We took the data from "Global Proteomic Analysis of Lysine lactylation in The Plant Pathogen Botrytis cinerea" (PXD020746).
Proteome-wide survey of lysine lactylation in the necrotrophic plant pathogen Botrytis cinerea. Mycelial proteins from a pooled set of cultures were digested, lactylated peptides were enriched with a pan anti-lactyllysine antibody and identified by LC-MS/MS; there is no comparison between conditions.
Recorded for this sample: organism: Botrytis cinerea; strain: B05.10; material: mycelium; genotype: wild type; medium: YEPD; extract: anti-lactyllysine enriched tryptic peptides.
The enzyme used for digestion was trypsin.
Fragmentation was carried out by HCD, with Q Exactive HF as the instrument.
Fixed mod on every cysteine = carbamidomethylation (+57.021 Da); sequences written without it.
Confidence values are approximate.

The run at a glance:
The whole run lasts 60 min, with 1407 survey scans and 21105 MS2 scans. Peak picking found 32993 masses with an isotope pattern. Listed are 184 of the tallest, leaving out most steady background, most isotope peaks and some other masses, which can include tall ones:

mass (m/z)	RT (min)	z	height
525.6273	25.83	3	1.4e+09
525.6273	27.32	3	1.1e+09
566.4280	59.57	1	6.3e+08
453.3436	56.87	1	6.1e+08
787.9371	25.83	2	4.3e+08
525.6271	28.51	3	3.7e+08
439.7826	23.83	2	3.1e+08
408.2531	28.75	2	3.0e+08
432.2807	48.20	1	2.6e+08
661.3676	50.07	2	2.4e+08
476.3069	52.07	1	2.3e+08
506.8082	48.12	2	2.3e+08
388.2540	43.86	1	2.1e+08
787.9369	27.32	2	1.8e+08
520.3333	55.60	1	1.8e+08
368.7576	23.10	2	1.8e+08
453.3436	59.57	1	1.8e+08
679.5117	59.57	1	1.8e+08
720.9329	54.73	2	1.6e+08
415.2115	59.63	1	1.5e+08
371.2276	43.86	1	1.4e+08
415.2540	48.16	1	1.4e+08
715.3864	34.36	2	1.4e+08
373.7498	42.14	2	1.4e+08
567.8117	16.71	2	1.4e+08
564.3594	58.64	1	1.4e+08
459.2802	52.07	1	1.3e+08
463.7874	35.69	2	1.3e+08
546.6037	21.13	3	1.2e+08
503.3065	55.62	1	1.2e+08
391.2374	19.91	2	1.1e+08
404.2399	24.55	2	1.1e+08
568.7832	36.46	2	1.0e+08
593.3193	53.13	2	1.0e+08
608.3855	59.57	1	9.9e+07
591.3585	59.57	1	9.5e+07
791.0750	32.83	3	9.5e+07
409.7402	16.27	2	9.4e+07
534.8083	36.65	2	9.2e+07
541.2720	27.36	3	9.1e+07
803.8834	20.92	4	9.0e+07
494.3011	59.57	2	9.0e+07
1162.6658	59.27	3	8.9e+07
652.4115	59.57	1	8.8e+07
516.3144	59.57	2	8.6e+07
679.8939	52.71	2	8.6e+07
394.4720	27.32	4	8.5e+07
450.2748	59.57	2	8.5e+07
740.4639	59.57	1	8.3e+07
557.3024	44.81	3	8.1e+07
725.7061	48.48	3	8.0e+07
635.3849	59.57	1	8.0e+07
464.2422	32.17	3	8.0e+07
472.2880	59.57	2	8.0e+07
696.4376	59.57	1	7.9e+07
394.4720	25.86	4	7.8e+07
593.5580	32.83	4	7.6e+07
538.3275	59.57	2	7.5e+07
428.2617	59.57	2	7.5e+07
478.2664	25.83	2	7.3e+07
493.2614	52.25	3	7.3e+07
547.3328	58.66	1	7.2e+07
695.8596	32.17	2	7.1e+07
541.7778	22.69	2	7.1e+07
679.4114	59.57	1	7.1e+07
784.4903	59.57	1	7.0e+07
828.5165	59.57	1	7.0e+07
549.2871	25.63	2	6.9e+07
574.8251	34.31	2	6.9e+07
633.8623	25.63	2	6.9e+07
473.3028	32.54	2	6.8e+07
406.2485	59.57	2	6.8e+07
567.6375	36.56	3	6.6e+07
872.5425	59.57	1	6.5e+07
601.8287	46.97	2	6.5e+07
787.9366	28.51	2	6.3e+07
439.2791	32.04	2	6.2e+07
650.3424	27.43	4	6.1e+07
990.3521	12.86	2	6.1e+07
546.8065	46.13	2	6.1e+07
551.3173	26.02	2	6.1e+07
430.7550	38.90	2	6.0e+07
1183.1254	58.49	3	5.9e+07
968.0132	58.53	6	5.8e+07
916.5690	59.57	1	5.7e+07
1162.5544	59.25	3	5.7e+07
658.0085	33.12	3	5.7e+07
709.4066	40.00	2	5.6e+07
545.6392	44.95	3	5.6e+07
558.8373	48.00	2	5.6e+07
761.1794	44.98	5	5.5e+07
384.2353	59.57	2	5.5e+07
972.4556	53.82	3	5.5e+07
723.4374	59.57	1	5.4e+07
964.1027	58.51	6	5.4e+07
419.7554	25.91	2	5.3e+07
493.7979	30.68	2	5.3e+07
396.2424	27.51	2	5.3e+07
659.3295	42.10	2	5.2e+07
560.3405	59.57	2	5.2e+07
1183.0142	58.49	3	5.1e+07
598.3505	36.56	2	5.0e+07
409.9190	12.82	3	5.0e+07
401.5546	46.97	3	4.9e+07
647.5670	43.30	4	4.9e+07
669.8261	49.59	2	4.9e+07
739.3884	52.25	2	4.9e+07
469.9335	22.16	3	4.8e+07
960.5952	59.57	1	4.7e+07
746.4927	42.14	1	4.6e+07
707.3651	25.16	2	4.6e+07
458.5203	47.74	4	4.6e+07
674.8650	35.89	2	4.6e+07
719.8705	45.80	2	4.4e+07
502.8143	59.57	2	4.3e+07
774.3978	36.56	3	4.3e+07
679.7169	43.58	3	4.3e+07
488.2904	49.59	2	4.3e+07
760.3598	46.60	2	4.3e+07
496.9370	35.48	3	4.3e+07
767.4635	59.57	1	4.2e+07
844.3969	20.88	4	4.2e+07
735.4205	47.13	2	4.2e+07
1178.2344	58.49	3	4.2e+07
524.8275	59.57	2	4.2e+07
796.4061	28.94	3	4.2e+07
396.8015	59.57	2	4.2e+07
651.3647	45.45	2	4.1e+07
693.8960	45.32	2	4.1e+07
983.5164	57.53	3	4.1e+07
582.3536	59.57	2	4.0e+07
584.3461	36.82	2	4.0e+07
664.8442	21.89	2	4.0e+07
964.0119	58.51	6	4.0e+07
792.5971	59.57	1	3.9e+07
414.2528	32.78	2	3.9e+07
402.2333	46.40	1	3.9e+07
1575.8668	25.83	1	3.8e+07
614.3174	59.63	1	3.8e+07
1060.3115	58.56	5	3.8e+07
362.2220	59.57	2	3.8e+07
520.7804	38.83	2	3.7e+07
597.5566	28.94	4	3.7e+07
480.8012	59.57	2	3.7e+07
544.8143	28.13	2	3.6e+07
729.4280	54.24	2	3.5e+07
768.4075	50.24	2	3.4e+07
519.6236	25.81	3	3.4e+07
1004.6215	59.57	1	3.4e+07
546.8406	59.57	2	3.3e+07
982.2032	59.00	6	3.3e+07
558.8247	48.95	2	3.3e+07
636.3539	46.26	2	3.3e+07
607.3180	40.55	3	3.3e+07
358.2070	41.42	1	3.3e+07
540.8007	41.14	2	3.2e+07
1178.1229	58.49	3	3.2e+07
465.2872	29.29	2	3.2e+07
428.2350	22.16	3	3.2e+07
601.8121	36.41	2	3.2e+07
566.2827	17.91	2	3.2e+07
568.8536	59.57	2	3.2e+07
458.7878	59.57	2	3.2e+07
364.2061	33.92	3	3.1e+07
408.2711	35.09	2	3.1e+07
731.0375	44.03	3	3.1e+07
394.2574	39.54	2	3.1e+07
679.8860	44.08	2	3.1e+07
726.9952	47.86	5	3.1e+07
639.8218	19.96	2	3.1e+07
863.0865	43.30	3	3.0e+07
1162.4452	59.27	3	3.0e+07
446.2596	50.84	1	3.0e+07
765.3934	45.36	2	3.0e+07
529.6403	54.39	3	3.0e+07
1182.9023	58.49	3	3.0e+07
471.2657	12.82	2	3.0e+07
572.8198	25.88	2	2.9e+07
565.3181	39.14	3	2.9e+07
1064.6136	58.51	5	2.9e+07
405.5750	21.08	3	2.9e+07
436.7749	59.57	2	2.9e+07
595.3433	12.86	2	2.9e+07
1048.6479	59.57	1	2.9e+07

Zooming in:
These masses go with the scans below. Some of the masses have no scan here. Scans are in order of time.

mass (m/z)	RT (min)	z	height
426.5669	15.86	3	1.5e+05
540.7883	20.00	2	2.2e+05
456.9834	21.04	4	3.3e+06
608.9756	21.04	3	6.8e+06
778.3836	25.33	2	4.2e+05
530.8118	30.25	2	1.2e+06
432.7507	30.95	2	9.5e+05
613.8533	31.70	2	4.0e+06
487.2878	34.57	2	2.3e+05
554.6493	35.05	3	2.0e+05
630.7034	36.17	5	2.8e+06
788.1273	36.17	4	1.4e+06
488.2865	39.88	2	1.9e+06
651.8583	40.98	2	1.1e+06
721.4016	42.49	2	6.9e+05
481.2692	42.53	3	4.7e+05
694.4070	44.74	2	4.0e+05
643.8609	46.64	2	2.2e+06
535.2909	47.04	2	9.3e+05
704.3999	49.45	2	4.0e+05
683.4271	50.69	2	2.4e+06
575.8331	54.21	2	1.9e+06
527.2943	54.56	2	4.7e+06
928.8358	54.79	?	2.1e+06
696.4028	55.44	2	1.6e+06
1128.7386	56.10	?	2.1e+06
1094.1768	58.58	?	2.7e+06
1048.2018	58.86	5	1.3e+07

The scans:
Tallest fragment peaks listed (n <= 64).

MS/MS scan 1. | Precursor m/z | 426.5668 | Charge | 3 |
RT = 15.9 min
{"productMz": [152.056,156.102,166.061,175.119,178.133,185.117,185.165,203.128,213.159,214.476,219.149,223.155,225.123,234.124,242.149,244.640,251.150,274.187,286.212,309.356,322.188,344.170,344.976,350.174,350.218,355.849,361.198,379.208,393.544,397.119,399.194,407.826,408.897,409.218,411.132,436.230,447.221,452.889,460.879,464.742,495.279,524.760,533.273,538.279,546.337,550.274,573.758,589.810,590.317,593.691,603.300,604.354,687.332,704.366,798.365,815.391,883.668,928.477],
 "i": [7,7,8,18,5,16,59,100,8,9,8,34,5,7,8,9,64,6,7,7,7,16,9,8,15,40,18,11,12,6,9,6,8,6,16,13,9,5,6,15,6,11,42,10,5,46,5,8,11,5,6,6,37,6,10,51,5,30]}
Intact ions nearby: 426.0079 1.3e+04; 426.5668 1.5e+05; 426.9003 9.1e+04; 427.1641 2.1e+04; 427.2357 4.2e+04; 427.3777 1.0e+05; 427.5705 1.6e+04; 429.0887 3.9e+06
Call: VLHLQHNNFR
Estimated probability: 0.99
Fragment assignments:
m/z 175.12: y(1)
m/z 322.19: y(2)
m/z 436.23: y(3)
m/z 550.27: y(4)
m/z 687.33: y(5)
m/z 344.17: y(5)^2+
m/z 815.39: y(6)
m/z 928.48: y(7)
m/z 464.74: y(7)^2+
m/z 533.27: y(8)^2+
m/z 355.85: y(8)^3+
m/z 589.81: y(9)^2+
m/z 393.54: y(9)^3+
m/z 213.16: b(2)
m/z 350.22: b(3)
m/z 798.37: y(6)-NH3
m/z 524.76: y(8)-NH3^2+
m/z 185.17: a(2)
m/z 223.16: internal LH-CO
m/z 242.15: internal LQ
m/z 251.15: internal LH
m/z 379.21: internal HLQ
m/z 590.32: y(9)^2+ M+1

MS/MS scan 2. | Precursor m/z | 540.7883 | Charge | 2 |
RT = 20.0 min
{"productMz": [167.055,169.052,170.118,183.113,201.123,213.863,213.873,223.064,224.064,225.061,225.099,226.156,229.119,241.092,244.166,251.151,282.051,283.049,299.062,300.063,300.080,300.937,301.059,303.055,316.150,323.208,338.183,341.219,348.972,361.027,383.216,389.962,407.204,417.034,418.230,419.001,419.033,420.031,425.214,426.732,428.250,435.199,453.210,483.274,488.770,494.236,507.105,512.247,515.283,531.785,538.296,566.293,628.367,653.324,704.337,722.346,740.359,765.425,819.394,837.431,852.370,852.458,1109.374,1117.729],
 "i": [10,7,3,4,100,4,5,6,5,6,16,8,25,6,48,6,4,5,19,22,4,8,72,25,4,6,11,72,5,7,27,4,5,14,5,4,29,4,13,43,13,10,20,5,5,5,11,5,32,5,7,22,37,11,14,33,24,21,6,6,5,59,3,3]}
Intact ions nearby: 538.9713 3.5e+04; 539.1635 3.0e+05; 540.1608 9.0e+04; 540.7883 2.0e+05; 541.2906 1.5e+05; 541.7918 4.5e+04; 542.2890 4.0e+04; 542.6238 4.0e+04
Call: DISHLSSPPK
Estimated probability: 0.99
Fragment assignments:
m/z 244.17: y(2)
m/z 341.22: y(3)
m/z 428.25: y(4)
m/z 515.28: y(5)
m/z 628.37: y(6)
m/z 765.43: y(7)
m/z 383.22: y(7)^2+
m/z 852.46: y(8)
m/z 426.73: y(8)^2+
m/z 483.27: y(9)^2+
m/z 229.12: b(2)
m/z 316.15: b(3)
m/z 453.21: b(4)
m/z 566.29: b(5)
m/z 653.32: b(6)
m/z 740.36: b(7)
m/z 226.16: y(2)-H2O
m/z 323.21: y(3)-H2O
m/z 435.20: b(4)-H2O
m/z 722.35: b(7)-H2O
m/z 819.39: b(8)-H2O
m/z 201.12: a(2)
m/z 425.21: a(4)
m/z 538.30: a(5)
m/z 531.79: parent-H2O^2+
m/z 225.10: internal SH
m/z 251.15: internal HL
m/z 338.18: internal ISH

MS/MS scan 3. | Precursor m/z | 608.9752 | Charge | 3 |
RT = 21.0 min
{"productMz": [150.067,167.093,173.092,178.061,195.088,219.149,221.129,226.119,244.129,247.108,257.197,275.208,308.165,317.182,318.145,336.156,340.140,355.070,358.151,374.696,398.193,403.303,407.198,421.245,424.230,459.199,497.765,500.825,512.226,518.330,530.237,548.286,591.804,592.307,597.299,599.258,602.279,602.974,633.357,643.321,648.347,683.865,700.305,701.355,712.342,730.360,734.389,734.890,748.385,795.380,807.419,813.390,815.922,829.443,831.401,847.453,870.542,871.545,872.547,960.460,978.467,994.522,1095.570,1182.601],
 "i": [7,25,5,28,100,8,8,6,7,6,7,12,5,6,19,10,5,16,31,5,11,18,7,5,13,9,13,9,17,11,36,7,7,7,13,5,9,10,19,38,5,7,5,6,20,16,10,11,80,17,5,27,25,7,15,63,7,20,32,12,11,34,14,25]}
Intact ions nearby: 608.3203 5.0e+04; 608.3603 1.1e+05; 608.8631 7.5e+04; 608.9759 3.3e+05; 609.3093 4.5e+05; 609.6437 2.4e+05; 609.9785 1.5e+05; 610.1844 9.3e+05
Call: GHYTAISTFVDDDKKK
Estimated probability: 0.99
Fragment assignments:
m/z 275.21: y(2)
m/z 403.30: y(3)
m/z 518.33: y(4)
m/z 633.36: y(5)
m/z 317.18: y(5)^2+
m/z 748.39: y(6)
m/z 374.70: y(6)^2+
m/z 847.45: y(7)
m/z 424.23: y(7)^2+
m/z 994.52: y(8)
m/z 497.77: y(8)^2+
m/z 1095.57: y(9)
m/z 548.29: y(9)^2+
m/z 1182.60: y(10)
m/z 591.80: y(10)^2+
m/z 648.35: y(11)^2+
m/z 683.87: y(12)^2+
m/z 734.39: y(13)^2+
m/z 815.92: y(14)^2+
m/z 195.09: b(2)
m/z 358.15: b(3)
m/z 459.20: b(4)
m/z 530.24: b(5)
m/z 643.32: b(6)
m/z 730.36: b(7)
m/z 831.40: b(8)
m/z 978.47: b(9)
m/z 257.20: y(2)-H2O
m/z 829.44: y(7)-H2O
m/z 340.14: b(3)-H2O
m/z 512.23: b(5)-H2O
m/z 712.34: b(7)-H2O
m/z 813.39: b(8)-H2O
m/z 407.20: b(8)-H2O^2+
m/z 960.46: b(9)-H2O
m/z 167.09: a(2)
m/z 602.97: parent-H2O^3+
m/z 173.09: internal TA
m/z 244.13: internal DK
m/z 318.15: internal YTA-H2O
m/z 336.16: internal YTA
m/z 592.31: y(10)^2+ M+1
m/z 734.89: y(13)^2+ M+1

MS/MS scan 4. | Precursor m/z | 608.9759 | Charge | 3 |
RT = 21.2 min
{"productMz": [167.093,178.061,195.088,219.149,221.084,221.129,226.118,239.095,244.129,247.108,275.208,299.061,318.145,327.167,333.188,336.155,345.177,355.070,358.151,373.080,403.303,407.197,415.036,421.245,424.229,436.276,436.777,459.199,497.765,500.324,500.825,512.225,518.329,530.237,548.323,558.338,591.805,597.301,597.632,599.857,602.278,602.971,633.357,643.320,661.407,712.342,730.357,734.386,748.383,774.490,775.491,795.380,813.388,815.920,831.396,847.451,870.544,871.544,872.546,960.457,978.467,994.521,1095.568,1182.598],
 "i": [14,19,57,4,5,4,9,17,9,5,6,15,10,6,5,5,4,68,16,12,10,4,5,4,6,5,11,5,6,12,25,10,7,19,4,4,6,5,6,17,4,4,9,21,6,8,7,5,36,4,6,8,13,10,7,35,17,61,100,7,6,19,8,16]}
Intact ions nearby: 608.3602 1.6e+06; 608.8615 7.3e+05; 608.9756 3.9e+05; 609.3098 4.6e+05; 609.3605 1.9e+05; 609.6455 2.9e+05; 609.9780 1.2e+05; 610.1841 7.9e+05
Same precursor as scan 3 and at about the same time. Recurring here: that scan's y(7)^2+, y(8), y(8)^2+, y(9), y(10), y(10)^2+, y(13)^2+ and y(14)^2+.
Call: GHYTAISTFVDDDKKK
Estimated probability: 0.99
Fragment assignments:
m/z 275.21: y(2)
m/z 403.30: y(3)
m/z 518.33: y(4)
m/z 633.36: y(5)
m/z 748.38: y(6)
m/z 847.45: y(7)
m/z 424.23: y(7)^2+
m/z 994.52: y(8)
m/z 497.77: y(8)^2+
m/z 1095.57: y(9)
m/z 1182.60: y(10)
m/z 591.81: y(10)^2+
m/z 734.39: y(13)^2+
m/z 815.92: y(14)^2+
m/z 195.09: b(2)
m/z 358.15: b(3)
m/z 459.20: b(4)
m/z 530.24: b(5)
m/z 643.32: b(6)
m/z 730.36: b(7)
m/z 831.40: b(8)
m/z 978.47: b(9)
m/z 500.32: y(4)-H2O
m/z 512.23: b(5)-H2O
m/z 712.34: b(7)-H2O
m/z 813.39: b(8)-H2O
m/z 407.20: b(8)-H2O^2+
m/z 960.46: b(9)-H2O
m/z 167.09: a(2)
m/z 602.97: parent-H2O^3+
m/z 244.13: internal DK
m/z 318.15: internal YTA-H2O
m/z 336.16: internal YTA

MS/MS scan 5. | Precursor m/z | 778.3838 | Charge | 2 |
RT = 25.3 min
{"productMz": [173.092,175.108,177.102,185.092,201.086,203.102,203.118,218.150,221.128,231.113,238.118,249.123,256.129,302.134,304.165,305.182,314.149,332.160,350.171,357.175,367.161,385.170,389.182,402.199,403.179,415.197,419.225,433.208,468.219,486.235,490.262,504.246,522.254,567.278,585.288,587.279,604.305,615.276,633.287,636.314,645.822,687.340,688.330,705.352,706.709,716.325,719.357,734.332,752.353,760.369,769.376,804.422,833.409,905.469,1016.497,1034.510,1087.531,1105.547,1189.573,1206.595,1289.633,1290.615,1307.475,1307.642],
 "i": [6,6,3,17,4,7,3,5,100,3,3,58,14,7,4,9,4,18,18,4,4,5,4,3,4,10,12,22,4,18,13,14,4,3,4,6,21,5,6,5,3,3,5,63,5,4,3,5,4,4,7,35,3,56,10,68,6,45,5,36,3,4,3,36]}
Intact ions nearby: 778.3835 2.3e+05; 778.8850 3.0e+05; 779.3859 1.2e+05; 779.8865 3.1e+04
Call: TFTTAETVTNANSAK
Estimated probability: 0.99
Fragment assignments:
m/z 218.15: y(2)
m/z 305.18: y(3)
m/z 419.23: y(4)
m/z 490.26: y(5)
m/z 604.31: y(6)
m/z 705.35: y(7)
m/z 804.42: y(8)
m/z 905.47: y(9)
m/z 1034.51: y(10)
m/z 1105.55: y(11)
m/z 1206.60: y(12)
m/z 1307.64: y(13)
m/z 249.12: b(2)
m/z 350.17: b(3)
m/z 522.25: b(5)
m/z 752.35: b(7)
m/z 402.20: y(4)-NH3
m/z 587.28: y(6)-NH3
m/z 687.34: y(7)-H2O
m/z 688.33: y(7)-NH3
m/z 1016.50: y(10)-H2O
m/z 1087.53: y(11)-H2O
m/z 1189.57: y(12)-NH3
m/z 1289.63: y(13)-H2O
m/z 1290.62: y(13)-NH3
m/z 231.11: b(2)-H2O
m/z 332.16: b(3)-H2O
m/z 433.21: b(4)-H2O
m/z 504.25: b(5)-H2O
m/z 633.29: b(6)-H2O
m/z 734.33: b(7)-H2O
m/z 833.41: b(8)-H2O
m/z 221.13: a(2)
m/z 769.38: parent-H2O^2+
m/z 173.09: internal TA
m/z 175.11: internal TT-CO
m/z 185.09: internal TT-H2O
m/z 201.09: internal AE
m/z 203.10: internal TT
m/z 302.13: internal TAE

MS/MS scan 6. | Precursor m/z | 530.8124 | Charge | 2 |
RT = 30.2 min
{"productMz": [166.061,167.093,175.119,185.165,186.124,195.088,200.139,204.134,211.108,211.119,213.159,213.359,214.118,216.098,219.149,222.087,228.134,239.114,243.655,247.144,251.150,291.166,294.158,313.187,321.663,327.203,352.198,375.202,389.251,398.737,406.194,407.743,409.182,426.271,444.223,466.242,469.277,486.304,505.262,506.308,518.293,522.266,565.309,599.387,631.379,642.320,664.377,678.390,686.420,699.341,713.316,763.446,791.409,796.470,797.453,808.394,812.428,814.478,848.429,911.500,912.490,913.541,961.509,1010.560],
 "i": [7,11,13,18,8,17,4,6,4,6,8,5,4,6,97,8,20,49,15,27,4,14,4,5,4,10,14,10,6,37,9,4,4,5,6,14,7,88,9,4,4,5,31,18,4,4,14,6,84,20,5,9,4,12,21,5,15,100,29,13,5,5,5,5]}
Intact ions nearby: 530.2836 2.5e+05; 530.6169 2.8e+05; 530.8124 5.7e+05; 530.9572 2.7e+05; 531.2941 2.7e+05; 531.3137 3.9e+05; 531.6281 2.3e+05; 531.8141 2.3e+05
Call: FVQSLPK[hydroxyisobutyryl]R
Estimated probability: 0.90
Fragment assignments:
m/z 175.12: y(1)
m/z 389.25: y(2)
m/z 486.30: y(3)
m/z 599.39: y(4)
m/z 686.42: y(5)
m/z 814.48: y(6)
m/z 407.74: y(6)^2+
m/z 913.54: y(7)
m/z 247.14: b(2)
m/z 375.20: b(3)
m/z 469.28: y(3)-NH3
m/z 796.47: y(6)-H2O
m/z 797.45: y(6)-NH3
m/z 398.74: y(6)-H2O^2+
m/z 444.22: b(4)-H2O
m/z 219.15: a(2)
m/z 200.14: internal VQ-CO
m/z 216.10: internal QS
m/z 228.13: internal VQ

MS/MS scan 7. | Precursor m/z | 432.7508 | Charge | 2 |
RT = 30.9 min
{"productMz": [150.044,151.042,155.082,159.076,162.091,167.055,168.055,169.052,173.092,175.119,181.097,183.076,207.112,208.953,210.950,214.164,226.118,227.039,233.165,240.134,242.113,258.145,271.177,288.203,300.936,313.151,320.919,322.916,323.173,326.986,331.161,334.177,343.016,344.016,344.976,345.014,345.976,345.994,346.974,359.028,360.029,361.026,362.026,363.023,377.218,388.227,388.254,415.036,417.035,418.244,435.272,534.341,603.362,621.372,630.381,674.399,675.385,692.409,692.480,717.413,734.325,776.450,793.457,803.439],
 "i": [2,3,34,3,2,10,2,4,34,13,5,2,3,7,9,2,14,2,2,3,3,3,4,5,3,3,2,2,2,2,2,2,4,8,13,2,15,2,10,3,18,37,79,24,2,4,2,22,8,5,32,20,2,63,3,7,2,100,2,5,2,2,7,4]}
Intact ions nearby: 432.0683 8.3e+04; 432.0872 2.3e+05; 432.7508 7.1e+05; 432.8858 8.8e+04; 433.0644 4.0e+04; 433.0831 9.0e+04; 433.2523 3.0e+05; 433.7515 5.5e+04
Call: ATASVFLR
Estimated probability: 0.99
Fragment assignments:
m/z 175.12: y(1)
m/z 288.20: y(2)
m/z 435.27: y(3)
m/z 534.34: y(4)
m/z 621.37: y(5)
m/z 692.41: y(6)
m/z 793.46: y(7)
m/z 173.09: b(2)
m/z 331.16: b(4)
m/z 271.18: y(2)-NH3
m/z 418.24: y(3)-NH3
m/z 603.36: y(5)-H2O
m/z 674.40: y(6)-H2O
m/z 675.39: y(6)-NH3
m/z 388.23: y(7)-H2O^2+
m/z 155.08: b(2)-H2O
m/z 226.12: b(3)-H2O
m/z 313.15: b(4)-H2O
m/z 159.08: internal AS
m/z 240.13: internal ASV-H2O
m/z 258.15: internal ASV
m/z 334.18: internal SVF

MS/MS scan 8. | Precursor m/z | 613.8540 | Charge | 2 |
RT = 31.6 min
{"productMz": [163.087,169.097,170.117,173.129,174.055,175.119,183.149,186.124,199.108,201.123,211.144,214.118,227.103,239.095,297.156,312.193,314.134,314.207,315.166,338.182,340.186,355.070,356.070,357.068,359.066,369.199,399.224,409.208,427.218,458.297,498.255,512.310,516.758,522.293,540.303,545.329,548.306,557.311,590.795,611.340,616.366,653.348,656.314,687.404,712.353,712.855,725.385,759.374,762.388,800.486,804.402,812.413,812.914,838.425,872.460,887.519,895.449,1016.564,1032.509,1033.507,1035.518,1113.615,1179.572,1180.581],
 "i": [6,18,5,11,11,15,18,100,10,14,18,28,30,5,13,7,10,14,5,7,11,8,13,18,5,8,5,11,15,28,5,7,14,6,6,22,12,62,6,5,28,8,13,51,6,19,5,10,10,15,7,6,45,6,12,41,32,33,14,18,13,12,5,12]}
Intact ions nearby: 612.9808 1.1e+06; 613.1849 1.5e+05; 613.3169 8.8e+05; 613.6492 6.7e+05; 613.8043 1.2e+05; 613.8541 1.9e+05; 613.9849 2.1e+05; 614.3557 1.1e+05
Call: LPESLAASPK[hydroxyisobutyryl]K
Estimated probability: 0.70
Other contenders: LPESLAASPKK[hydroxyisobutyryl] 0.15
The fragments leave the site open.
Fragment assignments, assuming the first:
m/z 458.30: y(3)
m/z 545.33: y(4)
m/z 616.37: y(5)
m/z 687.40: y(6)
m/z 800.49: y(7)
m/z 887.52: y(8)
m/z 1016.56: y(9)
m/z 1113.62: y(10)
m/z 557.31: y(10)^2+
m/z 211.14: b(2)
m/z 340.19: b(3)
m/z 427.22: b(4)
m/z 540.30: b(5)
m/z 611.34: b(6)
m/z 548.31: y(10)-H2O^2+
m/z 409.21: b(4)-H2O
m/z 522.29: b(5)-H2O
m/z 183.15: a(2)
m/z 312.19: a(3)
m/z 399.22: a(4)
m/z 512.31: a(5)
m/z 314.13: internal PES
m/z 498.26: internal PESLA

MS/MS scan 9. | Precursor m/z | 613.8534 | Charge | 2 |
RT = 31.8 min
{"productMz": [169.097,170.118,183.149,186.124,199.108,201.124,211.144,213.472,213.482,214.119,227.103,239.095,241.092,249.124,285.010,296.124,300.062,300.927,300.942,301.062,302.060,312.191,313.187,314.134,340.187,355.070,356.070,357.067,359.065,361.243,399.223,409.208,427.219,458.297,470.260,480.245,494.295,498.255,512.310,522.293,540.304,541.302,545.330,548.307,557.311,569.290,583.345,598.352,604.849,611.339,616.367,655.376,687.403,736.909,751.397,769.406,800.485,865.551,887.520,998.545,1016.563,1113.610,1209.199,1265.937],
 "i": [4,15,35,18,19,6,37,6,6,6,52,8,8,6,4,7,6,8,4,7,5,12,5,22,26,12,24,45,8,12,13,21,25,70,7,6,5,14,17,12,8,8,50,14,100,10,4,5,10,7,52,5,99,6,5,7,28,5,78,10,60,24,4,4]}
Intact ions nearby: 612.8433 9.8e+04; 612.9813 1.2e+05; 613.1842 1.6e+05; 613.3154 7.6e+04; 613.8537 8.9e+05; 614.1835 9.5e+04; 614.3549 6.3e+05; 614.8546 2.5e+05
Call: LPESLAASPK[hydroxyisobutyryl]K
Estimated probability: 0.90
Fragment assignments:
m/z 361.24: y(2)
m/z 458.30: y(3)
m/z 545.33: y(4)
m/z 616.37: y(5)
m/z 687.40: y(6)
m/z 800.49: y(7)
m/z 887.52: y(8)
m/z 1016.56: y(9)
m/z 1113.61: y(10)
m/z 557.31: y(10)^2+
m/z 211.14: b(2)
m/z 340.19: b(3)
m/z 427.22: b(4)
m/z 540.30: b(5)
m/z 611.34: b(6)
m/z 769.41: b(8)
m/z 598.35: y(5)-H2O
m/z 998.55: y(9)-H2O
m/z 548.31: y(10)-H2O^2+
m/z 409.21: b(4)-H2O
m/z 522.29: b(5)-H2O
m/z 751.40: b(8)-H2O
m/z 183.15: a(2)
m/z 312.19: a(3)
m/z 399.22: a(4)
m/z 512.31: a(5)
m/z 583.35: a(6)
m/z 604.85: parent-H2O^2+
m/z 199.11: internal PE-CO
m/z 201.12: internal SL
m/z 227.10: internal PE
m/z 296.12: internal PES-H2O
m/z 314.13: internal PES
m/z 470.26: internal ASPK[hydroxyisobutyryl]
m/z 498.26: internal PESLA
m/z 569.29: internal PESLAA

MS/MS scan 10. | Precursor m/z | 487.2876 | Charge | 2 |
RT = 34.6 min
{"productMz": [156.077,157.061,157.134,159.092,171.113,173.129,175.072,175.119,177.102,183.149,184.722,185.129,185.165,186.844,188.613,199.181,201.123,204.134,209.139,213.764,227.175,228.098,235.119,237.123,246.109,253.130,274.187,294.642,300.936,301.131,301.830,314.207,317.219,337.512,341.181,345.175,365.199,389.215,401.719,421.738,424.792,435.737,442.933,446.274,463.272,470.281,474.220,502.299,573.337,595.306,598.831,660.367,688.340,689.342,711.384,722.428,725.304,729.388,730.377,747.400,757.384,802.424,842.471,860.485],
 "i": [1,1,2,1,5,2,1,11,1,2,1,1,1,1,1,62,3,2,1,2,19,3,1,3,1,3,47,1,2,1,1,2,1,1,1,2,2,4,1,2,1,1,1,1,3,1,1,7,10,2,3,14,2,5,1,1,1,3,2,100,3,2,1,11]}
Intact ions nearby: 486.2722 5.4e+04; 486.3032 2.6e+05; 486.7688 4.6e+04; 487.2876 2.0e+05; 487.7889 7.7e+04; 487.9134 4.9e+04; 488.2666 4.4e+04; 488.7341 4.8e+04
Call: LLSSAIDVR
Estimated probability: 0.99
Fragment assignments:
m/z 175.12: y(1)
m/z 274.19: y(2)
m/z 389.22: y(3)
m/z 502.30: y(4)
m/z 573.34: y(5)
m/z 660.37: y(6)
m/z 747.40: y(7)
m/z 860.49: y(8)
m/z 227.18: b(2)
m/z 314.21: b(3)
m/z 729.39: y(7)-H2O
m/z 730.38: y(7)-NH3
m/z 365.20: y(7)-H2O^2+
m/z 842.47: y(8)-H2O
m/z 421.74: y(8)-H2O^2+
m/z 199.18: a(2)
m/z 157.06: internal SS-H2O
m/z 157.13: internal AI-CO
m/z 173.13: internal LS-CO
m/z 175.07: internal SS
m/z 185.13: internal AI
m/z 201.12: internal LS
m/z 228.10: internal SSA-H2O
m/z 246.11: internal SSA

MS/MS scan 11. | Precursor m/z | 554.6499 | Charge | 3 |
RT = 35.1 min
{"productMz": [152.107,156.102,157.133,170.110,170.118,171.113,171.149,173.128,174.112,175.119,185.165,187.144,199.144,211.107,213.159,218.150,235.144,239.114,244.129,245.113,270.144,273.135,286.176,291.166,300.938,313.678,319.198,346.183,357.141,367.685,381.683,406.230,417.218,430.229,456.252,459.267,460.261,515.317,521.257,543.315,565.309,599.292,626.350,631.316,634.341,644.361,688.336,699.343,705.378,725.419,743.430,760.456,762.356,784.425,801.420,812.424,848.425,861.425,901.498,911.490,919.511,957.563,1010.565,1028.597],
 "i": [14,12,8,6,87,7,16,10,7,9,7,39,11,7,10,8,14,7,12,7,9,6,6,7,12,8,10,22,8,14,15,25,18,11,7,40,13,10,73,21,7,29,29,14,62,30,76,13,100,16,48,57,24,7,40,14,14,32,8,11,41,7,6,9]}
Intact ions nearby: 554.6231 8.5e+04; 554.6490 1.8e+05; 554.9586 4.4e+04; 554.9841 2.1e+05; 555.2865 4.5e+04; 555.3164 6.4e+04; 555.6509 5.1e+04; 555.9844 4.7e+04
Call: KDSVITVK[hydroxyisobutyryl]ALDSTAK
Estimated probability: 0.90
Fragment assignments:
m/z 218.15: y(2)
m/z 319.20: y(3)
m/z 406.23: y(4)
m/z 521.26: y(5)
m/z 634.34: y(6)
m/z 705.38: y(7)
m/z 919.51: y(8)
m/z 460.26: y(8)^2+
m/z 244.13: b(2)
m/z 430.23: b(4)
m/z 543.32: b(5)
m/z 644.36: b(6)
m/z 743.43: b(7)
m/z 957.56: b(8)
m/z 1028.60: b(9)
m/z 901.50: y(8)-H2O
m/z 626.35: b(6)-H2O
m/z 313.68: b(6)-H2O^2+
m/z 725.42: b(7)-H2O
m/z 515.32: a(5)

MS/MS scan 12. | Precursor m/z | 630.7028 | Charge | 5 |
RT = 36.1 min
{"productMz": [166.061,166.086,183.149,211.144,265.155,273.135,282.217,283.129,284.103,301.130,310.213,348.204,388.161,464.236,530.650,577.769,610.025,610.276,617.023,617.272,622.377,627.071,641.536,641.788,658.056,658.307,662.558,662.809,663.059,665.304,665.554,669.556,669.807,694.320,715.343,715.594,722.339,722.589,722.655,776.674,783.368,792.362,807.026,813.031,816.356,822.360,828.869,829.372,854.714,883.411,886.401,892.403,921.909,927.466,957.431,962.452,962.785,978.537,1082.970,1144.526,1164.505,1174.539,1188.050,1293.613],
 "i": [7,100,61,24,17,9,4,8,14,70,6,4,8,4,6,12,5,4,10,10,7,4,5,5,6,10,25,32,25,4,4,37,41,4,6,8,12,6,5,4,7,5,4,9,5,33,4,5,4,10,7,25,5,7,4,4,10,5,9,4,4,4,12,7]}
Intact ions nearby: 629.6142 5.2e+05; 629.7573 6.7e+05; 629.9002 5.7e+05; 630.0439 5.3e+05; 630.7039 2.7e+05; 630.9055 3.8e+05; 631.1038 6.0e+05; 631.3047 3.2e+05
Call: YHSTSTASAIHDEHAYAAHNYHPLPIVF
Estimated probability: 0.90
Fragment assignments:
m/z 166.09: y(1)
m/z 265.16: y(2)
m/z 301.13: b(2)
m/z 388.16: b(3)
m/z 886.40: b(16)^2+
m/z 921.91: b(17)^2+
m/z 957.43: b(18)^2+
m/z 1082.97: b(20)^2+
m/z 1164.51: b(21)^2+
m/z 776.67: b(21)^3+
m/z 822.36: b(22)^3+
m/z 854.71: b(23)^3+
m/z 892.40: b(24)^3+
m/z 962.45: b(26)^3+
m/z 273.14: a(2)
m/z 310.21: internal PIV
m/z 348.20: internal HPL
m/z 962.79: b(26)^3+ M+1

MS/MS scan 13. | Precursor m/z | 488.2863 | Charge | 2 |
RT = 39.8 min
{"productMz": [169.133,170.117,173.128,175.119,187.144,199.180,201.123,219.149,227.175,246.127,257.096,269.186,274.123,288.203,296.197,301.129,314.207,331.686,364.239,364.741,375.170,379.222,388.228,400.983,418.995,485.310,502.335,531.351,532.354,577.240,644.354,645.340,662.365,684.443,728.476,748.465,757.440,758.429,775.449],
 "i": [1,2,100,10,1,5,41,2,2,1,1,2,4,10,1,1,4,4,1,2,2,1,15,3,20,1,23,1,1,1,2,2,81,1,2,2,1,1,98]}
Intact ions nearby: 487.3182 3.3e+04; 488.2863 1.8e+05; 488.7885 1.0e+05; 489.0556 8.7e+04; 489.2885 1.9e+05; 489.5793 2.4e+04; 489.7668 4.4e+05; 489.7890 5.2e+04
Call: SLLCK[hydroxyisobutyryl]LR
Estimated probability: 0.45
Other contenders: SLICK[hydroxyisobutyryl]LR 0.45
The sequence fits with Ile and with Leu.
Fragment assignments, assuming the first:
m/z 175.12: y(1)
m/z 288.20: y(2)
m/z 502.34: y(3)
m/z 662.37: y(4)
m/z 331.69: y(4)^2+
m/z 775.45: y(5)
m/z 388.23: y(5)^2+
m/z 201.12: b(2)
m/z 314.21: b(3)
m/z 485.31: y(3)-NH3
m/z 644.35: y(4)-H2O
m/z 645.34: y(4)-NH3
m/z 758.43: y(5)-NH3
m/z 296.20: b(3)-H2O
m/z 173.13: a(2)
m/z 199.18: internal LL-CO
m/z 227.18: internal LL
m/z 246.13: internal LC-CO
m/z 274.12: internal LC
m/z 375.17: internal CK[hydroxyisobutyryl]

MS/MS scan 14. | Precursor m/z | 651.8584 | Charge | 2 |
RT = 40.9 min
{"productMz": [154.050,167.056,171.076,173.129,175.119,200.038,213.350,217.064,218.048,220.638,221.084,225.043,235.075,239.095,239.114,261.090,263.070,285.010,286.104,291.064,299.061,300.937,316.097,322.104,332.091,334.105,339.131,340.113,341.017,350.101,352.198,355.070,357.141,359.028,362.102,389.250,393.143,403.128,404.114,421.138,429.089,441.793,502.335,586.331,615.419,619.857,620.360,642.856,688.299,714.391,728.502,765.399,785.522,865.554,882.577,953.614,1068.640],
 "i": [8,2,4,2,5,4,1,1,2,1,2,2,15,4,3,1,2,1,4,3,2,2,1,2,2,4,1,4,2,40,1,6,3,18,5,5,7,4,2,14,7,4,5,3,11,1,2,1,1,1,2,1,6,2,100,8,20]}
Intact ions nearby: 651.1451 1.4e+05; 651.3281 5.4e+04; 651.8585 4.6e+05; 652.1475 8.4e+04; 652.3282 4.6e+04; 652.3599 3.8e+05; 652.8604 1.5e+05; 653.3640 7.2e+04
Call: SM[Oxidation]DAPGILIK[hydroxyisobutyryl]R
Estimated probability: 0.90
Fragment assignments:
m/z 175.12: y(1)
m/z 389.25: y(2)
m/z 502.34: y(3)
m/z 615.42: y(4)
m/z 728.50: y(5)
m/z 785.52: y(6)
m/z 882.58: y(7)
m/z 441.79: y(7)^2+
m/z 953.61: y(8)
m/z 1068.64: y(9)
m/z 235.08: b(2)
m/z 350.10: b(3)
m/z 421.14: b(4)
m/z 688.30: b(7)
m/z 865.55: y(7)-NH3
m/z 171.08: b(2)-CH4SO
m/z 217.06: b(2)-H2O
m/z 286.10: b(3)-CH4SO
m/z 332.09: b(3)-H2O
m/z 357.14: b(4)-CH4SO
m/z 403.13: b(4)-H2O
m/z 322.10: a(3)
m/z 393.14: a(4)
m/z 619.86: parent-CH4SO^2+
m/z 642.86: parent-H2O^2+
m/z 263.07: internal M[Oxidation]D
m/z 334.11: internal M[Oxidation]DA
m/z 620.36: parent-CH4SO^2+ M+1

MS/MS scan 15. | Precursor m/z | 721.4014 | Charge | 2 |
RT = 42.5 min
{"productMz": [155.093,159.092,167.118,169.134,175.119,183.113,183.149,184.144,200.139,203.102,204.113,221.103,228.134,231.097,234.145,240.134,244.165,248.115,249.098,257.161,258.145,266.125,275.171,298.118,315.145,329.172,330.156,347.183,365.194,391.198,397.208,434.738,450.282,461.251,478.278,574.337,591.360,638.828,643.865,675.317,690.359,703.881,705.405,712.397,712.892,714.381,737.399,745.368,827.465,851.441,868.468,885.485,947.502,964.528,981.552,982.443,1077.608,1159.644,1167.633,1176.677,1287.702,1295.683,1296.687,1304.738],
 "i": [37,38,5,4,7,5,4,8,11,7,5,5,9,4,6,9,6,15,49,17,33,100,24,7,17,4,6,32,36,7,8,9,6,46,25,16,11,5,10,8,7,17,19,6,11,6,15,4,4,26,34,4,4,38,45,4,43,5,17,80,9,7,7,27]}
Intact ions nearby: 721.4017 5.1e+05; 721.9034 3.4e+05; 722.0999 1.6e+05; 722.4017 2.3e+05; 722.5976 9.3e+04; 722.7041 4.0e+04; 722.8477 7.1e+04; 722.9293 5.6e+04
Call: HQVILNYLWQK
Estimated probability: 0.99
Fragment assignments:
m/z 275.17: y(2)
m/z 461.25: y(3)
m/z 574.34: y(4)
m/z 737.40: y(5)
m/z 851.44: y(6)
m/z 964.53: y(7)
m/z 1077.61: y(8)
m/z 1176.68: y(9)
m/z 1304.74: y(10)
m/z 266.13: b(2)
m/z 365.19: b(3)
m/z 478.28: b(4)
m/z 591.36: b(5)
m/z 705.41: b(6)
m/z 868.47: b(7)
m/z 434.74: b(7)^2+
m/z 981.55: b(8)
m/z 1167.63: b(9)
m/z 1295.68: b(10)
m/z 257.16: y(2)-H2O
m/z 258.15: y(2)-NH3
m/z 947.50: y(7)-NH3
m/z 1159.64: y(9)-NH3
m/z 1287.70: y(10)-NH3
m/z 248.12: b(2)-H2O
m/z 249.10: b(2)-NH3
m/z 347.18: b(3)-H2O
m/z 450.28: a(4)
m/z 712.40: parent-H2O^2+
m/z 712.89: parent-NH3^2+
m/z 200.14: internal QV-CO
m/z 228.13: internal QV
m/z 315.15: internal WQ
m/z 391.20: internal LNY
m/z 159.09: W immonium
m/z 1296.69: b(10) M+1

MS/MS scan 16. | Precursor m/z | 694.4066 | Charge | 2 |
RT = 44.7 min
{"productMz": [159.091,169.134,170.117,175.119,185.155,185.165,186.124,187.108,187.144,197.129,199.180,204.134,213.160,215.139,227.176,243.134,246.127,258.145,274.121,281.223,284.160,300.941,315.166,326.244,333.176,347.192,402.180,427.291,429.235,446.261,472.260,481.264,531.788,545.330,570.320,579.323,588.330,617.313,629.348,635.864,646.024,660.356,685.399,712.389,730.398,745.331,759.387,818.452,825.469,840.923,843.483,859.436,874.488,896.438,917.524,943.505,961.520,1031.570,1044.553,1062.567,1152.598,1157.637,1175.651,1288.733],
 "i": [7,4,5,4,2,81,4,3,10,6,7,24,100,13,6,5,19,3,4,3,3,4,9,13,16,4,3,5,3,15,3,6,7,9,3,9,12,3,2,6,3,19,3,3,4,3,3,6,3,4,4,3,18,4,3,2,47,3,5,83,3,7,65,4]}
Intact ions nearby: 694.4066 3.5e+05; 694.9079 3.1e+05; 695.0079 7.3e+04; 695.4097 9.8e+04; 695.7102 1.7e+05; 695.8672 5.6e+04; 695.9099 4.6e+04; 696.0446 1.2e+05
Call: VLLTSK[hydroxyisobutyryl]DVIEGK
Estimated probability: 0.90
Fragment assignments:
m/z 204.13: y(2)
m/z 333.18: y(3)
m/z 446.26: y(4)
m/z 545.33: y(5)
m/z 660.36: y(6)
m/z 874.49: y(7)
m/z 961.52: y(8)
m/z 481.26: y(8)^2+
m/z 1062.57: y(9)
m/z 531.79: y(9)^2+
m/z 1175.65: y(10)
m/z 588.33: y(10)^2+
m/z 1288.73: y(11)
m/z 213.16: b(2)
m/z 326.24: b(3)
m/z 427.29: b(4)
m/z 843.48: b(7)
m/z 186.12: y(2)-H2O
m/z 187.11: y(2)-NH3
m/z 315.17: y(3)-H2O
m/z 429.24: y(4)-NH3
m/z 943.51: y(8)-H2O
m/z 472.26: y(8)-H2O^2+
m/z 1044.55: y(9)-H2O
m/z 1157.64: y(10)-H2O
m/z 579.32: y(10)-H2O^2+
m/z 635.86: y(11)-H2O^2+
m/z 825.47: b(7)-H2O
m/z 185.17: a(2)
m/z 685.40: parent-H2O^2+
m/z 187.14: internal LT-CO
m/z 197.13: internal LT-H2O
m/z 199.18: internal LL-CO
m/z 215.14: internal LT
m/z 227.18: internal LL
m/z 243.13: internal IE

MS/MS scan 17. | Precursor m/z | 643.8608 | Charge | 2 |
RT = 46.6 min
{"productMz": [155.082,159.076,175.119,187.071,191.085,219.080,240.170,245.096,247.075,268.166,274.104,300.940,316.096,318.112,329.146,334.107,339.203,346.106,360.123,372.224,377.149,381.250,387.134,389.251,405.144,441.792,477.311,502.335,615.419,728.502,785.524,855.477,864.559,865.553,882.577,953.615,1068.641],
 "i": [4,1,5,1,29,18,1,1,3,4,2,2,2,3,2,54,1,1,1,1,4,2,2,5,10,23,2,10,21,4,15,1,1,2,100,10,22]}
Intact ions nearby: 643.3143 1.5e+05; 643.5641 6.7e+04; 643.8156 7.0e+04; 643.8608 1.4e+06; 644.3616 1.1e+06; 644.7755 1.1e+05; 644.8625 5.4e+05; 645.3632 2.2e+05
Against scan 14, the neutral mass is about 16.00 Da lighter. The peaks in common include scan 14's y(3), y(4), y(5), y(6), y(7), y(7)^2+, y(8) and y(9). Shifted by that mass: scan 14's b(2) to 219.08, b(3) to 334.11, b(4) to 405.14.
Call: SMDAPGILIK[hydroxyisobutyryl]R
Estimated probability: 0.90
Fragment assignments:
m/z 175.12: y(1)
m/z 389.25: y(2)
m/z 502.34: y(3)
m/z 615.42: y(4)
m/z 728.50: y(5)
m/z 785.52: y(6)
m/z 882.58: y(7)
m/z 441.79: y(7)^2+
m/z 953.62: y(8)
m/z 477.31: y(8)^2+
m/z 1068.64: y(9)
m/z 219.08: b(2)
m/z 334.11: b(3)
m/z 405.14: b(4)
m/z 372.22: y(2)-NH3
m/z 865.55: y(7)-NH3
m/z 316.10: b(3)-H2O
m/z 387.13: b(4)-H2O
m/z 191.09: a(2)
m/z 377.15: a(4)
m/z 155.08: internal PG
m/z 159.08: internal DA-CO
m/z 187.07: internal DA
m/z 247.08: internal MD
m/z 268.17: internal PGI
m/z 318.11: internal MDA
m/z 339.20: internal APGI
m/z 381.25: internal PGIL

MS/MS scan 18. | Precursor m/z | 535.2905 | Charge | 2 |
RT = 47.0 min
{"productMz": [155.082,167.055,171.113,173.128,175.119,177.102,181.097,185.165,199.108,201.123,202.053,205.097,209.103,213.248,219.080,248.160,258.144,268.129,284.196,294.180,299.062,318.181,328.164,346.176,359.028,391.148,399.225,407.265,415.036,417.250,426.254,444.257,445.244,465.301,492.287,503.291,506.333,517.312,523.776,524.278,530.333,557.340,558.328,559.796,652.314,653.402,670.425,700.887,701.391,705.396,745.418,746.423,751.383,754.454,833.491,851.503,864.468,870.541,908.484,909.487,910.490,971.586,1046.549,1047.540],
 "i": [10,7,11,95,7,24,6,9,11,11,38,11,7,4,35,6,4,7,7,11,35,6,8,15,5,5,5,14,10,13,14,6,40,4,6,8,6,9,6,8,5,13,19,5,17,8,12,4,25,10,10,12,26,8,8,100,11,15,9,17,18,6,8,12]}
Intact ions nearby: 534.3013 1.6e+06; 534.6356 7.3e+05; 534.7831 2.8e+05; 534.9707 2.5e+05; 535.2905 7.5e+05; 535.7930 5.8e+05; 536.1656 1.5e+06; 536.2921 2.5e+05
Call: AM[Oxidation]PTFVIFK
Estimated probability: 0.99
Fragment assignments:
m/z 294.18: y(2)
m/z 407.27: y(3)
m/z 506.33: y(4)
m/z 653.40: y(5)
m/z 754.45: y(6)
m/z 851.50: y(7)
m/z 426.25: y(7)^2+
m/z 219.08: b(2)
m/z 833.49: y(7)-H2O
m/z 417.25: y(7)-H2O^2+
m/z 155.08: b(2)-CH4SO
m/z 503.29: parent-CH4SO^2+
m/z 328.16: internal PTF-H2O
m/z 346.18: internal PTF
m/z 445.24: internal PTFV
m/z 558.33: internal PTFVI
m/z 705.40: internal PTFVIF

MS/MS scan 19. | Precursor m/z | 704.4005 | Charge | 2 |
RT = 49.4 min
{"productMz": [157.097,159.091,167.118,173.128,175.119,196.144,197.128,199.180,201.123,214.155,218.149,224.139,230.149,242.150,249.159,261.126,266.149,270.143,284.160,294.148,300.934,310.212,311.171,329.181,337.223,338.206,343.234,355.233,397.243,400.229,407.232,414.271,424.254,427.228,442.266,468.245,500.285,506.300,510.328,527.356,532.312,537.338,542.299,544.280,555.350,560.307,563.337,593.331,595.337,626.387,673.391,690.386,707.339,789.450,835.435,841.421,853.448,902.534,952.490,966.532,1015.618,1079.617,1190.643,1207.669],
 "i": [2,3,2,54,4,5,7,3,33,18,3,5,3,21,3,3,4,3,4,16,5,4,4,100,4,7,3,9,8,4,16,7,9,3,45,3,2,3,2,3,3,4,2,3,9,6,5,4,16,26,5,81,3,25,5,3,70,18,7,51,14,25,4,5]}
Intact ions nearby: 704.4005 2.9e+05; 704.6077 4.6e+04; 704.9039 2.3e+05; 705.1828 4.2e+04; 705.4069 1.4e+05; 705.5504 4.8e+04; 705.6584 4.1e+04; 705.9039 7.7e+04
Call: SIQIIYPSVIM[Oxidation]K
Estimated probability: 0.99
Fragment assignments:
m/z 294.15: y(2)
m/z 407.23: y(3)
m/z 506.30: y(4)
m/z 593.33: y(5)
m/z 690.39: y(6)
m/z 853.45: y(7)
m/z 427.23: y(7)^2+
m/z 966.53: y(8)
m/z 1079.62: y(9)
m/z 1207.67: y(10)
m/z 201.12: b(2)
m/z 329.18: b(3)
m/z 442.27: b(4)
m/z 555.35: b(5)
m/z 230.15: y(2)-CH4SO
m/z 343.23: y(3)-CH4SO
m/z 626.39: y(6)-CH4SO
m/z 789.45: y(7)-CH4SO
m/z 835.44: y(7)-H2O
m/z 902.53: y(8)-CH4SO
m/z 1015.62: y(9)-CH4SO
m/z 1190.64: y(10)-NH3
m/z 595.34: y(10)-H2O^2+
m/z 311.17: b(3)-H2O
m/z 424.25: b(4)-H2O
m/z 537.34: b(5)-H2O
m/z 173.13: a(2)
m/z 414.27: a(4)
m/z 527.36: a(5)
m/z 214.16: internal IQ-CO
m/z 242.15: internal IQ
m/z 261.13: internal YP
m/z 266.15: internal PSV-H2O
m/z 284.16: internal PSV
m/z 355.23: internal IQI
m/z 397.24: internal PSVI
m/z 544.28: internal PSVIM[Oxidation]

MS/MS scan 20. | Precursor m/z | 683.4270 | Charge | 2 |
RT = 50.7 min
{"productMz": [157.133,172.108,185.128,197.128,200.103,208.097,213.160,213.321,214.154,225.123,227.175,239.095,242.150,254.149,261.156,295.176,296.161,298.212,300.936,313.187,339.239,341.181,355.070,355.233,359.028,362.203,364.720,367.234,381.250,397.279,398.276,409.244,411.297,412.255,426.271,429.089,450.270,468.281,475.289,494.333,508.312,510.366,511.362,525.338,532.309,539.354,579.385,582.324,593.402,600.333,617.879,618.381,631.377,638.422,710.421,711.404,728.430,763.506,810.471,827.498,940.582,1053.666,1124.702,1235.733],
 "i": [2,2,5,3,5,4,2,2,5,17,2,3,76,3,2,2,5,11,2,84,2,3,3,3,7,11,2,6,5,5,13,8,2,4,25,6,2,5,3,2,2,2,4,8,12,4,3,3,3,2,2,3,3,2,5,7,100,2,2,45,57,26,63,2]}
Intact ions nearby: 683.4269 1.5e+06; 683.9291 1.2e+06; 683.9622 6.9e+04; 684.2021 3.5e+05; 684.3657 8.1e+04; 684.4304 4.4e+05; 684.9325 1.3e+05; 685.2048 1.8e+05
Call: LQAIIVPVGITNK
Estimated probability: 0.99
Fragment assignments:
m/z 261.16: y(2)
m/z 362.20: y(3)
m/z 475.29: y(4)
m/z 532.31: y(5)
m/z 631.38: y(6)
m/z 728.43: y(7)
m/z 364.72: y(7)^2+
m/z 827.50: y(8)
m/z 940.58: y(9)
m/z 1053.67: y(10)
m/z 1124.70: y(11)
m/z 242.15: b(2)
m/z 313.19: b(3)
m/z 426.27: b(4)
m/z 539.35: b(5)
m/z 638.42: b(6)
m/z 710.42: y(7)-H2O
m/z 711.40: y(7)-NH3
m/z 810.47: y(8)-NH3
m/z 1235.73: y(12)-NH3
m/z 617.88: y(12)-H2O^2+
m/z 225.12: b(2)-NH3
m/z 295.18: b(3)-H2O
m/z 296.16: b(3)-NH3
m/z 409.24: b(4)-NH3
m/z 214.15: a(2)
m/z 398.28: a(4)
m/z 511.36: a(5)
m/z 157.13: internal AI-CO
m/z 172.11: internal QA-CO
m/z 185.13: internal AI
m/z 197.13: internal VP
m/z 200.10: internal QA
m/z 213.16: internal IV
m/z 227.18: internal II
m/z 254.15: internal PVG
m/z 298.21: internal AII
m/z 367.23: internal PVGI
m/z 397.28: internal AIIV
m/z 468.28: internal PVGIT
m/z 582.32: internal PVGITN
m/z 618.38: y(12)-H2O^2+ M+1

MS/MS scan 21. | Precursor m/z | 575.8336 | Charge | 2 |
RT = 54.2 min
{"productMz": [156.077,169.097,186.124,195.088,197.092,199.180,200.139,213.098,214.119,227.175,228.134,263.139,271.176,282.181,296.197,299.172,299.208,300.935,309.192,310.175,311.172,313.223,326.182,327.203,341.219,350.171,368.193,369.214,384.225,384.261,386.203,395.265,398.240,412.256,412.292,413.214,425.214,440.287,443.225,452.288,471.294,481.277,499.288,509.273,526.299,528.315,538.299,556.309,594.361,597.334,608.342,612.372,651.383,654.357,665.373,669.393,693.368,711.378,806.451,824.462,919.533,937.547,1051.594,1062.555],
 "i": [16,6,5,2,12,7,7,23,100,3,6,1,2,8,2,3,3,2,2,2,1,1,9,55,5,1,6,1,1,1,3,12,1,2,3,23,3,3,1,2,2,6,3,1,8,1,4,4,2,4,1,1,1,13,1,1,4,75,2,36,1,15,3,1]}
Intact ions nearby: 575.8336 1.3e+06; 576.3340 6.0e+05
Call: VNLLGGAISLGH
Estimated probability: 0.99
Fragment assignments:
m/z 156.08: y(1)
m/z 213.10: y(2)
m/z 326.18: y(3)
m/z 413.21: y(4)
m/z 526.30: y(5)
m/z 597.33: y(6)
m/z 299.17: y(6)^2+
m/z 654.36: y(7)
m/z 711.38: y(8)
m/z 824.46: y(9)
m/z 937.55: y(10)
m/z 1051.59: y(11)
m/z 214.12: b(2)
m/z 327.20: b(3)
m/z 440.29: b(4)
m/z 195.09: y(2)-H2O
m/z 693.37: y(8)-H2O
m/z 806.45: y(9)-H2O
m/z 919.53: y(10)-H2O
m/z 197.09: b(2)-NH3
m/z 309.19: b(3)-H2O
m/z 310.18: b(3)-NH3
m/z 608.34: b(7)-NH3
m/z 186.12: a(2)
m/z 299.21: a(3)
m/z 412.29: a(4)
m/z 199.18: internal LL-CO
m/z 200.14: internal NL-CO
m/z 227.18: internal LL
m/z 228.13: internal NL
m/z 341.22: internal NLL
m/z 398.24: internal NLLG

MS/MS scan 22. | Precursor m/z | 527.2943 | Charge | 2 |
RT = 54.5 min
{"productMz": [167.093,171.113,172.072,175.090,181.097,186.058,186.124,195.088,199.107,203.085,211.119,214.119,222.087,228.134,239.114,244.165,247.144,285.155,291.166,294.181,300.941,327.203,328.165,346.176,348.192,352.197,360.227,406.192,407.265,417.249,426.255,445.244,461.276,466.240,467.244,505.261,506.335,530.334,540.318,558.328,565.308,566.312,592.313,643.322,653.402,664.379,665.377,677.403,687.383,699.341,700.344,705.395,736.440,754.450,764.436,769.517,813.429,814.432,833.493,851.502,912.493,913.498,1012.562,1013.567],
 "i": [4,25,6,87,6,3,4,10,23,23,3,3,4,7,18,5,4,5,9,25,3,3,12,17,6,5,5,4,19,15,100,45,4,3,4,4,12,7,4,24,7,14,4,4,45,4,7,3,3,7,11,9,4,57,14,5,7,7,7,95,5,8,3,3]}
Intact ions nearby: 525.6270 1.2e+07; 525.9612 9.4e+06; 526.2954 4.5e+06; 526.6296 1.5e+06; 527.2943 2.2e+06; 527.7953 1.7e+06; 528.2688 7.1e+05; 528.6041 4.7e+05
Against scan 18, the neutral mass is about 15.99 Da lighter. The peaks in common include that scan's y(2), y(3), y(4), y(5), y(6), y(7) and y(7)^2+. Moved by the same mass: that scan's b(2) to 203.09.
Call: AMPTFVIFK
Estimated probability: 0.99
Fragment assignments:
m/z 294.18: y(2)
m/z 407.27: y(3)
m/z 506.34: y(4)
m/z 653.40: y(5)
m/z 327.20: y(5)^2+
m/z 754.45: y(6)
m/z 851.50: y(7)
m/z 426.26: y(7)^2+
m/z 203.09: b(2)
m/z 736.44: y(6)-H2O
m/z 833.49: y(7)-H2O
m/z 417.25: y(7)-H2O^2+
m/z 175.09: a(2)
m/z 171.11: internal PT-CO
m/z 181.10: internal PT-H2O
m/z 199.11: internal PT
m/z 247.14: internal FV
m/z 328.17: internal PTF-H2O
m/z 346.18: internal PTF
m/z 348.19: internal TFV
m/z 360.23: internal FVI
m/z 445.24: internal PTFV
m/z 461.28: internal TFVI
m/z 558.33: internal PTFVI
m/z 705.40: internal PTFVIF

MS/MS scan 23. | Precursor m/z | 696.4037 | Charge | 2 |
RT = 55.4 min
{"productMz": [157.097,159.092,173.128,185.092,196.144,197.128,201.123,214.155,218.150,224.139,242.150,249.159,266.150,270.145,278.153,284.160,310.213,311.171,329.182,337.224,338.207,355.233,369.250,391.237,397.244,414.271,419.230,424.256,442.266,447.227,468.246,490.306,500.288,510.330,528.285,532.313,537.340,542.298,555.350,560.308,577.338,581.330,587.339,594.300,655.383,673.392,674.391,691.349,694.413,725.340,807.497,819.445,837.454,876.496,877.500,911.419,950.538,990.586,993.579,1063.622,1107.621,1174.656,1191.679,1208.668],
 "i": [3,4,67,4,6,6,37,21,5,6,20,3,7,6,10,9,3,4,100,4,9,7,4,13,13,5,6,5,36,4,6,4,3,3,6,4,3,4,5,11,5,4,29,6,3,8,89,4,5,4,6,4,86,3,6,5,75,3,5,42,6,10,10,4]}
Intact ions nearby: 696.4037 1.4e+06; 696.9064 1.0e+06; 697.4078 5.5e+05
Against scan 19, this peptide measures about 15.99 Da lighter. Shared peaks include scan 19's b(2), b(3), b(4) and b(5). Moved by the same mass: that scan's y(2) to 278.15, y(3) to 391.24, y(4) to 490.31, y(5) to 577.34, y(6) to 674.39.
Call: SIQIIYPSVIMK
Estimated probability: 0.99
Fragment assignments:
m/z 278.15: y(2)
m/z 391.24: y(3)
m/z 490.31: y(4)
m/z 577.34: y(5)
m/z 674.39: y(6)
m/z 837.45: y(7)
m/z 419.23: y(7)^2+
m/z 950.54: y(8)
m/z 1063.62: y(9)
m/z 532.31: y(9)^2+
m/z 1191.68: y(10)
m/z 201.12: b(2)
m/z 329.18: b(3)
m/z 442.27: b(4)
m/z 555.35: b(5)
m/z 560.31: y(5)-NH3
m/z 819.45: y(7)-H2O
m/z 1174.66: y(10)-NH3
m/z 587.34: y(10)-H2O^2+
m/z 311.17: b(3)-H2O
m/z 424.26: b(4)-H2O
m/z 537.34: b(5)-H2O
m/z 173.13: a(2)
m/z 414.27: a(4)
m/z 214.16: internal IQ-CO
m/z 242.15: internal IQ
m/z 266.15: internal PSV-H2O
m/z 284.16: internal PSV
m/z 355.23: internal IQI
m/z 397.24: internal PSVI
m/z 447.23: internal YPSV
m/z 528.29: internal PSVIM
Probable co-eluting peptide: SPTNWLLISYAK, charge 2, m/z 696.88; its peaks: b(2) 185.09, y(2) 218.15, y(4) 468.25, y(5) 581.33, y(6) 694.41, y(7) 807.50, y(8) 993.58, y(9) 1107.62, y(10) 1208.67

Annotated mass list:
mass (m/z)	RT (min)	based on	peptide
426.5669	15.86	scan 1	VLHLQHNNFR
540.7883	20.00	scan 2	DISHLSSPPK
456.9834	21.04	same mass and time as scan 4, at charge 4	GHYTAISTFVDDDKKK
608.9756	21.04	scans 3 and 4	GHYTAISTFVDDDKKK
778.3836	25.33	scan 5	TFTTAETVTNANSAK
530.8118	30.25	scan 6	FVQSLPK[hydroxyisobutyryl]R
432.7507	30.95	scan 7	ATASVFLR
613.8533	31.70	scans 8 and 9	LPESLAASPK[hydroxyisobutyryl]K
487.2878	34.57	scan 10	LLSSAIDVR
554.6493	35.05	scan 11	KDSVITVK[hydroxyisobutyryl]ALDSTAK
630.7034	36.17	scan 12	YHSTSTASAIHDEHAYAAHNYHPLPIVF
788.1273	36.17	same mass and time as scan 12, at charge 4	YHSTSTASAIHDEHAYAAHNYHPLPIVF
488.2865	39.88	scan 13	SLLCK[hydroxyisobutyryl]LR (I or L uncertain)
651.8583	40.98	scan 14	SM[Oxidation]DAPGILIK[hydroxyisobutyryl]R
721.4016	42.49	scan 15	HQVILNYLWQK
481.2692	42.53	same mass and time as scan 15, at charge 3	HQVILNYLWQK
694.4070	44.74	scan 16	VLLTSK[hydroxyisobutyryl]DVIEGK
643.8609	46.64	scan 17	SMDAPGILIK[hydroxyisobutyryl]R
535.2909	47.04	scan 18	AM[Oxidation]PTFVIFK
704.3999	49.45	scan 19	SIQIIYPSVIM[Oxidation]K
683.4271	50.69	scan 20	LQAIIVPVGITNK
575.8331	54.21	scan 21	VNLLGGAISLGH
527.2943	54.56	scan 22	AMPTFVIFK
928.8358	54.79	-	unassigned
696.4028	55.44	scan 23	SIQIIYPSVIMK
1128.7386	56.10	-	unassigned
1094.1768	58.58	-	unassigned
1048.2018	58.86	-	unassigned